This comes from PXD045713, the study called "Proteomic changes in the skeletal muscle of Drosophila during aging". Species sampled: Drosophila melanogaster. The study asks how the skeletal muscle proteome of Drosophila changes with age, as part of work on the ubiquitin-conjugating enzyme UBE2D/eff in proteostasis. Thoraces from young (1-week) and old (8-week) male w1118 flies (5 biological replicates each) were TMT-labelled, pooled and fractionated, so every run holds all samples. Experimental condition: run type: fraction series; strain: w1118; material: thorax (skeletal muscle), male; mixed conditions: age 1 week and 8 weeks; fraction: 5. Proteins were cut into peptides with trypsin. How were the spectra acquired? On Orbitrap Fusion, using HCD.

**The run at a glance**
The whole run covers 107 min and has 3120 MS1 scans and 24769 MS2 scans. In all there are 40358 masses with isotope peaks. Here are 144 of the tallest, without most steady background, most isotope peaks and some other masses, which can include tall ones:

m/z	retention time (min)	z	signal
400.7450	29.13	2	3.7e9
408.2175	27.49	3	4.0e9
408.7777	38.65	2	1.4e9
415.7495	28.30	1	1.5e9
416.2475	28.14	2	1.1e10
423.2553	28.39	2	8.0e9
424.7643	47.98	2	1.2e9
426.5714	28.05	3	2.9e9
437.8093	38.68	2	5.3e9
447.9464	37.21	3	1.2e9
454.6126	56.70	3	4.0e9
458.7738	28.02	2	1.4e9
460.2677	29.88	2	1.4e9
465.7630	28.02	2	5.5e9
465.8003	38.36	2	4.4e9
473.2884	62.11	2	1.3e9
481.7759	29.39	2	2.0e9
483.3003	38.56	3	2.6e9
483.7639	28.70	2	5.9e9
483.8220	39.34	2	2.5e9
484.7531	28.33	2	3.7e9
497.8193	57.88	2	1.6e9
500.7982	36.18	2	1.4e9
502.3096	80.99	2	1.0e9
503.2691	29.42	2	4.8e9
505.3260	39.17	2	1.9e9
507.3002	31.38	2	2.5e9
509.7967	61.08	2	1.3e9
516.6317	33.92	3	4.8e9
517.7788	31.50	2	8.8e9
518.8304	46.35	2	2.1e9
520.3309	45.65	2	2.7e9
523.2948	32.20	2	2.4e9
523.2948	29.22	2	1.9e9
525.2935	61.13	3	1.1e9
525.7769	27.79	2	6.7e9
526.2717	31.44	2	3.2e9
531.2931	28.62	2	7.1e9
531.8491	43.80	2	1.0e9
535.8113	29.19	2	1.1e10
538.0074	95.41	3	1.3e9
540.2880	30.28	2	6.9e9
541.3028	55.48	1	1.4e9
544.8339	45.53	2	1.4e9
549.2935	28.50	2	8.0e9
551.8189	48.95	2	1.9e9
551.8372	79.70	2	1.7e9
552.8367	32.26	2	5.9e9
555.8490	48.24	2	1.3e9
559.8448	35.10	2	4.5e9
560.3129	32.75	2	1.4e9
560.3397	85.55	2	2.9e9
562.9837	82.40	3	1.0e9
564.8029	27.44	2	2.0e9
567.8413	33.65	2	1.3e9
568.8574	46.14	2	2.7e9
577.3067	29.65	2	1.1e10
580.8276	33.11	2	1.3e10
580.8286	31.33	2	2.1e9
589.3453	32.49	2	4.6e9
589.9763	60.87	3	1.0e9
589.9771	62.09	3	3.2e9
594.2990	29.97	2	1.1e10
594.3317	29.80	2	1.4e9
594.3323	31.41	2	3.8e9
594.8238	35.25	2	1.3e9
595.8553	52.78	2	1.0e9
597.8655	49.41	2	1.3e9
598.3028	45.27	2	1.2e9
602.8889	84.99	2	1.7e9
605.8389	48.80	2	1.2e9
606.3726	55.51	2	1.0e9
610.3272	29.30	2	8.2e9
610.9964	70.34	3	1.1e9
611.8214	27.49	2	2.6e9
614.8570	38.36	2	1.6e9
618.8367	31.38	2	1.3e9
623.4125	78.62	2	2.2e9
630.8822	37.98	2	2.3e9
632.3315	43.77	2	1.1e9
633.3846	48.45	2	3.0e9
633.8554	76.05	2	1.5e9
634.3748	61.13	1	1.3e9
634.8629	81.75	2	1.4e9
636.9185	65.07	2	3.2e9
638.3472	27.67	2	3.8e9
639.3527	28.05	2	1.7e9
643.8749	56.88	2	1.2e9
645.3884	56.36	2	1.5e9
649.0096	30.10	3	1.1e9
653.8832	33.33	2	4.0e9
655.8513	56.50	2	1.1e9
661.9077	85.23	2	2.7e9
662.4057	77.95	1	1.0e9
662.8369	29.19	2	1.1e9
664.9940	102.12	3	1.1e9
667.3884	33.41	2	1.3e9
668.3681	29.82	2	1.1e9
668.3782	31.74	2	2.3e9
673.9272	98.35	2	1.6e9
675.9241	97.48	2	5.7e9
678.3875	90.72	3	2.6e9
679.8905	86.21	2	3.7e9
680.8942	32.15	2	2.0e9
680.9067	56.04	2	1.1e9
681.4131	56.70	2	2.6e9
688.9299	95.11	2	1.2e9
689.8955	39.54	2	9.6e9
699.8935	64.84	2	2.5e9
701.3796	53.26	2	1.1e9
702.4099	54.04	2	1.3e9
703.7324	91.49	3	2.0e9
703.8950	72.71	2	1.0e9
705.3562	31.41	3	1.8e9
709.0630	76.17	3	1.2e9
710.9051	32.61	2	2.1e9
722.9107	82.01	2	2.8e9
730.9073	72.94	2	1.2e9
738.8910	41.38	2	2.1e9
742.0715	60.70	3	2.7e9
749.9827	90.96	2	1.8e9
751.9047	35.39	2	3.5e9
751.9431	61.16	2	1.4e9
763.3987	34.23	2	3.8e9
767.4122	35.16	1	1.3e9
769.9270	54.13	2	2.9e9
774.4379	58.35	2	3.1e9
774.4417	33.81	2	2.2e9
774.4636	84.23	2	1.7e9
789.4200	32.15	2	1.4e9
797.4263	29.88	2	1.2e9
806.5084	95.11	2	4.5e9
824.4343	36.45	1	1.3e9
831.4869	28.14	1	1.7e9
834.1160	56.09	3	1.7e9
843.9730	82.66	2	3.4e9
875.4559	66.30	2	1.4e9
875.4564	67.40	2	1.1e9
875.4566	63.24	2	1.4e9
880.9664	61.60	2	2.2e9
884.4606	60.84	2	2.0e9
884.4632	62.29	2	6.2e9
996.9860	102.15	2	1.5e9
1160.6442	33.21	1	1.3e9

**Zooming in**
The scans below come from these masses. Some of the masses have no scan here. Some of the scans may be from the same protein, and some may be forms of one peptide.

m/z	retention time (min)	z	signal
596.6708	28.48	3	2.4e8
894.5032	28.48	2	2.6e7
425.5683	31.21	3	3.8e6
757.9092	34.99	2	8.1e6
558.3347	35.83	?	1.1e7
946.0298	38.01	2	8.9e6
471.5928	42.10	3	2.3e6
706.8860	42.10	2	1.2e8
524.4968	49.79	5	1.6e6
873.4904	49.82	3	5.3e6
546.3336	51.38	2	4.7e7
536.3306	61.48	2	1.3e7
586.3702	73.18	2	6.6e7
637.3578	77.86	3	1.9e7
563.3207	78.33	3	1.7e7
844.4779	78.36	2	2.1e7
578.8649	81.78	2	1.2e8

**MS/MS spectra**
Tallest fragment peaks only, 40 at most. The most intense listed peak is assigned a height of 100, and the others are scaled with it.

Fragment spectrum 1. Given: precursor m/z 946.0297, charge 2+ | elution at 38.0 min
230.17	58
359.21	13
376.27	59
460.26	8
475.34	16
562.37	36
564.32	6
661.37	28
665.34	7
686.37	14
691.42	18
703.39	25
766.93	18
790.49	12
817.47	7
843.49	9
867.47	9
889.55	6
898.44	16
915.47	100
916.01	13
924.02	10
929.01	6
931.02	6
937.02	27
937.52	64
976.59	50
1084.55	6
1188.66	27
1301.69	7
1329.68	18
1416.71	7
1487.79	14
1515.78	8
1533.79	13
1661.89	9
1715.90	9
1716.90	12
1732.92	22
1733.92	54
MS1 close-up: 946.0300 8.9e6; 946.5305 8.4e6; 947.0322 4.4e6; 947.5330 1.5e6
Best hit: (tmt)-ETSRPDSVVESVK(tmt)
Match probability: 0.99
Protein: Microtubule-associated protein futsch (futsch, Q9W596)
Identified fragments: 230.17 whole tag, 359.21 b(1)+, 376.27 y(1)+, 460.26 b(2)+, 475.34 y(2)+, 562.37 y(3)+, 665.34 b(10)++, 686.37 b(4)-NH3+, 691.42 y(4)+, 703.39 b(4)+, 766.93 y(12)++, 790.49 y(5)+, 889.55 y(6)+, 898.44 b(6)-NH3+, 915.47 b(6)+, 937.02 parent-H2O++, 937.52 parent-NH3++, 976.59 y(7)+, 1084.55 b(8)-NH3+, 1188.66 y(9)+, 1301.69 a(10)+, 1329.68 b(10)+, 1416.71 b(11)+, 1487.79 a(12)+, 1515.78 b(12)+

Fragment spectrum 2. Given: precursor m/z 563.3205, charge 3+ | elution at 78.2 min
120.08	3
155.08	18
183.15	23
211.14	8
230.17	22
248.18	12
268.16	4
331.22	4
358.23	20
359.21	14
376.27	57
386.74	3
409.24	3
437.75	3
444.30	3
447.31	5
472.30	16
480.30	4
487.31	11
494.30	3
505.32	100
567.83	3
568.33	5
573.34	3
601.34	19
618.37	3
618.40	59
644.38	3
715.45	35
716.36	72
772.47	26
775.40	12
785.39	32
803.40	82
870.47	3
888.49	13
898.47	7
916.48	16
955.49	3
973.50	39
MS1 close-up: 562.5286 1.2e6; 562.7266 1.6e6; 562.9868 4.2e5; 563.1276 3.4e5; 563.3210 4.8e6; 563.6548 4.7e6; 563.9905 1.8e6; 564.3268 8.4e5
Best hit: (tmt)-ELEDSLGPLEK(tmt)
Match probability: 0.99
Protein: Nuclear pore glycoprotein p62 (Nup62, Q7JXF5)
Identified fragments: 155.08 int(GP), 183.15 int(PL-CO), 211.14 int(PL), 230.17 whole tag, 268.16 int(LGP), 331.22 a(1)+, 358.23 y(4)++, 359.21 b(1)+, 376.27 y(1)+, 386.74 y(5)++, 444.30 a(2)+, 472.30 b(2)+, 487.31 y(2)-H2O+, 505.32 y(2)+, 573.34 a(3)+, 601.34 b(3)+, 618.40 y(3)+, 715.45 y(4)+, 716.36 b(4)+, 772.47 y(5)+, 775.40 a(5)+, 785.39 b(5)-H2O+, 803.40 b(5)+, 888.49 a(6)+, 898.47 b(6)-H2O+, 916.48 b(6)+, 955.49 b(7)-H2O+, 973.50 b(7)+

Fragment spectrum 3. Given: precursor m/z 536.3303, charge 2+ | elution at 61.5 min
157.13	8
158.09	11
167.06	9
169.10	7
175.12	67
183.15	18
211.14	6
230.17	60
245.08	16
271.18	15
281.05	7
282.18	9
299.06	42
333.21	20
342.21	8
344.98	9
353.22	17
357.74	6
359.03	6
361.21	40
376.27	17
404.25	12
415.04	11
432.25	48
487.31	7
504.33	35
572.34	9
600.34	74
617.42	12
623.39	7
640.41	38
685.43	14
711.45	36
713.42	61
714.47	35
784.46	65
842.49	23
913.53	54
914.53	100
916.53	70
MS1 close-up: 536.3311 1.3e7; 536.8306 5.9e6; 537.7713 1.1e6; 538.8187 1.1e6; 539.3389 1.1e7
Best hit: (tmt)-MAPALAIR
Match probability: 0.99
Protein: Carboxypeptidase (CG7647, Q9VJN0)
Identified fragments: 158.09 y(1)-NH3+, 169.10 int(AP), 175.12 y(1)+, 230.17 whole tag, 271.18 y(2)-NH3+, 282.18 int(PAL), 333.21 a(1)+, 342.21 y(3)-NH3+, 353.22 int(APAL), 361.21 b(1)+, 404.25 a(2)+, 432.25 b(2)+, 572.34 a(4)+, 600.34 b(4)+, 623.39 y(6)-NH3+, 640.41 y(6)+, 685.43 a(5)+, 711.45 y(7)+, 713.42 b(5)+, 784.46 b(6)+

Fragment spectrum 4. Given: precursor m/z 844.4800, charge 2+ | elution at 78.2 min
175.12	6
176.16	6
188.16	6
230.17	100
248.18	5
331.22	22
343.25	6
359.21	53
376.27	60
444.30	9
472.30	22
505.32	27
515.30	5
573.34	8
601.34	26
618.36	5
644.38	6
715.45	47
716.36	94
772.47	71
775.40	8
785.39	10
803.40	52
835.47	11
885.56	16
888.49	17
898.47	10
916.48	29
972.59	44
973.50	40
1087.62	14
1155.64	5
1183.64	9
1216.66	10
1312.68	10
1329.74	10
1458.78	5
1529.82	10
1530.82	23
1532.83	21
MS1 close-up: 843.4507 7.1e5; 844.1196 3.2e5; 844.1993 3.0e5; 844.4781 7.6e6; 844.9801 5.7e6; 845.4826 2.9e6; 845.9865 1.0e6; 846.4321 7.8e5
Same neutral mass as scan 2, in a different charge state and at about the same time. Recurring here: scan 2's b(4)+, b(5)+, b(6)+, b(7)+, y(1)+, y(2)+, y(4)+ and y(5)+.
Best hit: (tmt)-ELEDSLGPLEK(tmt)
Match probability: 0.99
Protein: Nuclear pore glycoprotein p62 (Nup62, Q7JXF5)
Identified fragments: 230.17 whole tag, 331.22 a(1)+, 359.21 b(1)+, 376.27 y(1)+, 444.30 a(2)+, 472.30 b(2)+, 505.32 y(2)+, 573.34 a(3)+, 601.34 b(3)+, 715.45 y(4)+, 716.36 b(4)+, 772.47 y(5)+, 775.40 a(5)+, 785.39 b(5)-H2O+, 803.40 b(5)+, 835.47 parent-H2O++, 885.56 y(6)+, 888.49 a(6)+, 898.47 b(6)-H2O+, 916.48 b(6)+, 972.59 y(7)+, 973.50 b(7)+, 1087.62 y(8)+, 1155.64 a(9)+, 1183.64 b(9)+, 1216.66 y(9)+, 1312.68 b(10)+, 1329.74 y(10)+

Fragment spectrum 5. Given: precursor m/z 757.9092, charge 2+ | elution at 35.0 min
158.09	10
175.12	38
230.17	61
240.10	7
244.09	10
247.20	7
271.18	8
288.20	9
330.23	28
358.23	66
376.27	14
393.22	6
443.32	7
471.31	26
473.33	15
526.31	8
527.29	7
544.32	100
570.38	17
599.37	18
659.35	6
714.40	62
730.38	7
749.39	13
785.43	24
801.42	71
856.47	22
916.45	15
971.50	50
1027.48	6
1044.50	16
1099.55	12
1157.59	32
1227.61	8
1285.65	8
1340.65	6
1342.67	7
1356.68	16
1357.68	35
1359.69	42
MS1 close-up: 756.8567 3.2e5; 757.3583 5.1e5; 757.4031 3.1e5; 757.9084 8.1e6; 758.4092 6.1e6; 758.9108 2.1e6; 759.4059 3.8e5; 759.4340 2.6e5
Best hit: (tmt)-QLQDAADQQLR
Match probability: 0.99
Protein: Rootletin, isoform D (Root, Q9VCD1)
Identified fragments: 158.09 y(1)-NH3+, 175.12 y(1)+, 230.17 whole tag, 244.09 int(QD), 271.18 y(2)-NH3+, 288.20 y(2)+, 330.23 a(1)+, 358.23 b(1)+, 443.32 a(2)+, 471.31 b(2)+, 526.31 y(4)-H2O+, 527.29 y(4)-NH3+, 544.32 y(4)+, 599.37 b(3)+, 659.35 y(5)+, 714.40 b(4)+, 730.38 y(6)+, 749.39 parent-NH3++, 785.43 b(5)+, 801.42 y(7)+, 856.47 b(6)+, 916.45 y(8)+, 971.50 b(7)+, 1027.48 y(9)-NH3+, 1044.50 y(9)+, 1099.55 b(8)+, 1157.59 y(10)+, 1227.61 b(9)+

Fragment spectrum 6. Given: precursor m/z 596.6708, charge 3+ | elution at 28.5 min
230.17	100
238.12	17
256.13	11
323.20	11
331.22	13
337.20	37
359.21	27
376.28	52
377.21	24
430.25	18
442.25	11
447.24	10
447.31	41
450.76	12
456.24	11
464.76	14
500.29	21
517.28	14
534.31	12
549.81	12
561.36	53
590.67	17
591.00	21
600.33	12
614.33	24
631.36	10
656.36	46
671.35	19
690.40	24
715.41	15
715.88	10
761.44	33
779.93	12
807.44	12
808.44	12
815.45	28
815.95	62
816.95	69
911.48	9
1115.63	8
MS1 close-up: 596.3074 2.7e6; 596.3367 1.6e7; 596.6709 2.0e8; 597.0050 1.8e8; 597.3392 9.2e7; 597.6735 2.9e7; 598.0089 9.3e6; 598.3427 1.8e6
Best hit: (tmt)-EASRPASVAENAK(tmt)
Match probability: 0.99
Protein: Microtubule-associated protein futsch (futsch, Q9W596)
Identified fragments: 230.17 whole tag, 238.12 int(PAS-H2O), 256.13 int(PAS), 331.22 a(1)+, 337.20 b(4)++, 359.21 b(1)+, 376.28 y(1)+, 377.21 b(5)-NH3++, 430.25 b(2)+, 447.31 y(2)+, 456.24 b(7)-NH3++, 464.76 b(7)++, 517.28 b(3)+, 549.81 b(9)++, 561.36 y(3)+, 590.67 parent-H2O+++, 591.00 parent-NH3+++, 614.33 b(10)++, 656.36 b(4)-NH3+, 671.35 b(11)++, 690.40 y(4)+, 715.41 y(12)++, 761.44 y(5)+, 911.48 b(7)-NH3+, 1115.63 y(9)+

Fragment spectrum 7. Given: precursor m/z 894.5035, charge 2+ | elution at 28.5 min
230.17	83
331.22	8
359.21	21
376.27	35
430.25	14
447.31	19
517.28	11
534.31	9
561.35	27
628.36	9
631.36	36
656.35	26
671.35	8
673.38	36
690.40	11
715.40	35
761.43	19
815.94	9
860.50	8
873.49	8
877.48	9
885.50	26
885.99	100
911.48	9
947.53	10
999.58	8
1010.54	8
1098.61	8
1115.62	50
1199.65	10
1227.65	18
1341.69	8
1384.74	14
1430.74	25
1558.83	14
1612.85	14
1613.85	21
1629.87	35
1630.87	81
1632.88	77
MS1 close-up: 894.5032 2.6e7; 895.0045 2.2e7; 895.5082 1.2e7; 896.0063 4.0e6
The same neutral mass as scan 6, at another charge and at about the same time. The peaks in common include that scan's b(11)++, y(1)+, y(2)+, y(3)+, y(4)+, y(5)+, y(9)+ and y(12)++.
Best hit: (tmt)-EASRPASVAENAK(tmt)
Match probability: 0.99
Protein: Microtubule-associated protein futsch (futsch, Q9W596)
Identified fragments: 230.17 whole tag, 331.22 a(1)+, 359.21 b(1)+, 376.27 y(1)+, 430.25 b(2)+, 447.31 y(2)+, 517.28 b(3)+, 561.35 y(3)+, 656.35 b(4)-NH3+, 671.35 b(11)++, 673.38 b(4)+, 690.40 y(4)+, 715.40 y(12)++, 761.43 y(5)+, 860.50 y(6)+, 885.50 parent-H2O++, 885.99 parent-NH3++, 911.48 b(7)-NH3+, 947.53 y(7)+, 1010.54 b(8)-NH3+, 1098.61 b(9)+, 1115.62 y(9)+, 1199.65 a(10)+, 1227.65 b(10)+, 1341.69 b(11)+

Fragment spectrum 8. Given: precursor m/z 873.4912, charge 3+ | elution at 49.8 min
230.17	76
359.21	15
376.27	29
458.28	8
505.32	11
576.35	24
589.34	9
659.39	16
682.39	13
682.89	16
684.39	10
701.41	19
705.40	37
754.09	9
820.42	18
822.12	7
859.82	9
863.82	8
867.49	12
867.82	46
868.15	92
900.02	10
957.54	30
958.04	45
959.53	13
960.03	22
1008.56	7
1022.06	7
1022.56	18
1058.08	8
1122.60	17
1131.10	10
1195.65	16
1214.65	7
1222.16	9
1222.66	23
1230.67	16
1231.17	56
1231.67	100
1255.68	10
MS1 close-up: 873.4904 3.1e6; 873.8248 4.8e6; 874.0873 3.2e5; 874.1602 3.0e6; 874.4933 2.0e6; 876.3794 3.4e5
Best hit: (tmt)-EVSRPASVAESVK(tmt)DEAEK(tmt)
Match probability: 0.99
Protein: Microtubule-associated protein futsch (futsch, Q9W596)
Identified fragments: 230.17 whole tag, 359.21 b(1)+, 376.27 y(1)+, 458.28 b(2)+, 505.32 y(2)+, 576.35 y(3)+, 589.34 y(6)++, 659.39 int(SVK(tmt)D), 682.39 y(8)++, 682.89 y(8)++ iso1, 684.39 b(4)-NH3+, 701.41 b(4)+, 705.40 y(4)+, 754.09 y(17)+++, 820.42 y(5)+, 867.49 parent-H2O+++, 867.82 parent-NH3+++, 868.15 parent-NH3+++ iso1, 900.02 b(13)++, 957.54 b(14)++, 958.04 b(14)++ iso1, 959.53 y(14)++, 960.03 y(14)++ iso1, 1022.06 b(15)++, 1255.68 b(10)+

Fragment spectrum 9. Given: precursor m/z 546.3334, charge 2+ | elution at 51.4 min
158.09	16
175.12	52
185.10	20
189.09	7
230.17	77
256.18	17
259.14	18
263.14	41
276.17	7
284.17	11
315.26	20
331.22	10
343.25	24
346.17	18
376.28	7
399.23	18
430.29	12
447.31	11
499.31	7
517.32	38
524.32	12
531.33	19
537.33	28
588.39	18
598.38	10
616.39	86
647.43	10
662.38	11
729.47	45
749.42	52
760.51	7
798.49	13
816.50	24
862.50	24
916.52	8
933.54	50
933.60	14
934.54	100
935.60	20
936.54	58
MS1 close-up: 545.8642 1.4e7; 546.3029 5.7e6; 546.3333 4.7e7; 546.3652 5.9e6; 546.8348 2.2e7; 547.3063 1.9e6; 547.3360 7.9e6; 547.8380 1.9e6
Best hit: (tmt)-LSSVISTR
Match probability: 0.99
Protein: Heat shock protein 75 kDa, mitochondrial (Trap1, A1Z6L9)
Identified fragments: 158.09 y(1)-NH3+, 175.12 y(1)+, 189.09 int(ST), 230.17 whole tag, 259.14 y(2)-NH3+, 276.17 y(2)+, 315.26 a(1)+, 343.25 b(1)+, 346.17 y(3)-NH3+, 430.29 b(2)+, 499.31 b(3)-H2O+, 517.32 b(3)+, 537.33 parent-H2O++, 588.39 a(4)+, 598.38 b(4)-H2O+, 616.39 b(4)+, 662.38 y(6)+, 729.47 b(5)+, 749.42 y(7)+, 798.49 b(6)-H2O+, 816.50 b(6)+

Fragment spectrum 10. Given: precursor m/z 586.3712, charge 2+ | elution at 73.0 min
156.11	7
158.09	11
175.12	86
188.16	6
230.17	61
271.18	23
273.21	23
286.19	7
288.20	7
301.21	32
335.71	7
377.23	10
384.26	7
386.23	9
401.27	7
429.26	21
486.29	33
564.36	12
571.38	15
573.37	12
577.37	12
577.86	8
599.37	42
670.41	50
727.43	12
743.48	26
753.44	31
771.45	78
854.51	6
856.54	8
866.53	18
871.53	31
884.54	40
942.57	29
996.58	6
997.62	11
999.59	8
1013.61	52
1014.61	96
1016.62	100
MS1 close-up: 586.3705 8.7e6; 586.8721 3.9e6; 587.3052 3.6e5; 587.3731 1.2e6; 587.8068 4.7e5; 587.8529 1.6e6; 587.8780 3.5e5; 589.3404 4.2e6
Best hit: (tmt)-AQGIATLLR
Match probability: 0.99
Protein: NADH dehydrogenase (ubiquinone) complex I, assembly factor 6 homolog (sicily, Q9VYS5)
Identified fragments: 158.09 y(1)-NH3+, 175.12 y(1)+, 230.17 whole tag, 271.18 y(2)-NH3+, 273.21 a(1)+, 288.20 y(2)+, 301.21 b(1)+, 384.26 y(3)-NH3+, 401.27 a(2)+, 429.26 b(2)+, 486.29 b(3)+, 571.38 a(4)+, 573.37 y(5)+, 577.37 parent-H2O++, 577.86 parent-NH3++, 599.37 b(4)+, 670.41 b(5)+, 743.48 y(7)+, 753.44 b(6)-H2O+, 771.45 b(6)+, 854.51 y(8)-NH3+, 856.54 a(7)+, 866.53 b(7)-H2O+, 871.53 y(8)+, 884.54 b(7)+, 997.62 b(8)+

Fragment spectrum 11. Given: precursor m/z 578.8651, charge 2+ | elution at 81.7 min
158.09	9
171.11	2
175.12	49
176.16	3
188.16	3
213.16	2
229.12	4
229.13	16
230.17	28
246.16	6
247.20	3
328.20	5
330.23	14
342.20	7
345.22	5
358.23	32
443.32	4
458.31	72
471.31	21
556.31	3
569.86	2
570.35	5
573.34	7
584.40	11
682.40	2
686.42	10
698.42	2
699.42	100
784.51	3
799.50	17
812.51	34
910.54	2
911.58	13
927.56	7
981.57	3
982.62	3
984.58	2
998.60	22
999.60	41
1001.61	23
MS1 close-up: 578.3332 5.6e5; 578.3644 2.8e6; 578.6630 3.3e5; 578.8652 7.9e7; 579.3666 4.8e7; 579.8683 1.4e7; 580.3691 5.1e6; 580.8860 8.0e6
Best hit: (tmt)-QLLDIVAR
Match probability: 0.99
Protein: Heat shock protein 75 kDa, mitochondrial (Trap1, A1Z6L9)
Identified fragments: 158.09 y(1)-NH3+, 171.11 int(VA), 175.12 y(1)+, 213.16 int(IV), 229.12 int(LD), 229.13 y(2)-NH3+, 230.17 whole tag, 246.16 y(2)+, 328.20 y(3)-NH3+, 330.23 a(1)+, 342.20 int(LLD), 345.22 y(3)+, 358.23 b(1)+, 443.32 a(2)+, 458.31 y(4)+, 471.31 b(2)+, 556.31 y(5)-NH3+, 569.86 parent-H2O++, 570.35 parent-NH3++, 573.34 y(5)+, 584.40 b(3)+, 682.40 b(4)-NH3+, 686.42 y(6)+, 699.42 b(4)+, 784.51 a(5)+, 799.50 y(7)+, 812.51 b(5)+, 911.58 b(6)+, 982.62 b(7)+

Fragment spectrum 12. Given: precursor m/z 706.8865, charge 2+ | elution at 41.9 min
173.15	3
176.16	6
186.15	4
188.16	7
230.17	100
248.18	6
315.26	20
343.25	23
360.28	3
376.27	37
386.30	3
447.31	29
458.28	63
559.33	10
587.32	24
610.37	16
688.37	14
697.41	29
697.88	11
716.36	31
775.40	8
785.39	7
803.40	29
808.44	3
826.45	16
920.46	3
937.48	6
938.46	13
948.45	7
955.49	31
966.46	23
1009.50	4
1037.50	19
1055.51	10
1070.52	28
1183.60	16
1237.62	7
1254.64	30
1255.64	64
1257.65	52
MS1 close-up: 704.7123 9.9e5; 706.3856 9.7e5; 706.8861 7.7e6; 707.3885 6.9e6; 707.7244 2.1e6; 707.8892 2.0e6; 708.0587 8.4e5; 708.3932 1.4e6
Best hit: (tmt)-LDEESYAK(tmt)
Match probability: 0.99
Protein: Hypoxia up-regulated protein 1 (Grp170, O46067)
Identified fragments: 230.17 whole tag, 315.26 a(1)+, 343.25 b(1)+, 376.27 y(1)+, 447.31 y(2)+, 458.28 b(2)+, 559.33 a(3)+, 587.32 b(3)+, 610.37 y(3)+, 688.37 a(4)+, 697.41 y(4)+, 697.88 parent-H2O++, 716.36 b(4)+, 775.40 a(5)+, 785.39 b(5)-H2O+, 803.40 b(5)+, 808.44 y(5)-H2O+, 826.45 y(5)+, 937.48 y(6)-H2O+, 938.46 y(6)-NH3+, 948.45 b(6)-H2O+, 955.49 y(6)+, 966.46 b(6)+, 1009.50 a(7)+, 1037.50 b(7)+, 1070.52 y(7)+

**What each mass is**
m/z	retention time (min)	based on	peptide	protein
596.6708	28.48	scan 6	(tmt)-EASRPASVAENAK(tmt)	futsch
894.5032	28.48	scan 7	(tmt)-EASRPASVAENAK(tmt)	futsch
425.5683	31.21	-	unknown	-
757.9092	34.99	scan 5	(tmt)-QLQDAADQQLR	Root
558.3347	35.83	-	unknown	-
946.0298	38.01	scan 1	(tmt)-ETSRPDSVVESVK(tmt)	futsch
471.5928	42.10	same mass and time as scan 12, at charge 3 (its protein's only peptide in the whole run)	(tmt)-LDEESYAK(tmt)	Grp170 (rests on one peptide)
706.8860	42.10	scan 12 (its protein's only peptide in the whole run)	(tmt)-LDEESYAK(tmt)	Grp170 (rests on one peptide)
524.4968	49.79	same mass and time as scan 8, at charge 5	(tmt)-EVSRPASVAESVK(tmt)DEAEK(tmt)	futsch
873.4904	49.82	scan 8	(tmt)-EVSRPASVAESVK(tmt)DEAEK(tmt)	futsch
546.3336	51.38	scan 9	(tmt)-LSSVISTR	Trap1
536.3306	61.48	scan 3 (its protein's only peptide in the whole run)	(tmt)-MAPALAIR	Carboxypeptidase (Q9VJN0) (rests on one peptide)
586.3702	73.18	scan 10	(tmt)-AQGIATLLR	sicily
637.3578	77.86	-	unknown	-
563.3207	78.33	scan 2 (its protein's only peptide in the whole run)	(tmt)-ELEDSLGPLEK(tmt)	Nup62 (rests on one peptide)
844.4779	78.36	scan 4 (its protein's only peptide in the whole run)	(tmt)-ELEDSLGPLEK(tmt)	Nup62 (rests on one peptide)
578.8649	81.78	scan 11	(tmt)-QLLDIVAR	Trap1

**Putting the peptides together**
- Scans 1, 6, 7 and 8: 3 peptides of Microtubule-associated protein futsch (futsch, Q9W596). These scans cover residues 3340-3352, 3409-3426 and 4076-4088 of its 5495 residues.
- Scans 9 and 11: 2 peptides of Heat shock protein 75 kDa, mitochondrial (Trap1, A1Z6L9). These scans cover residues 74-81 and 402-409 of its 691 residues.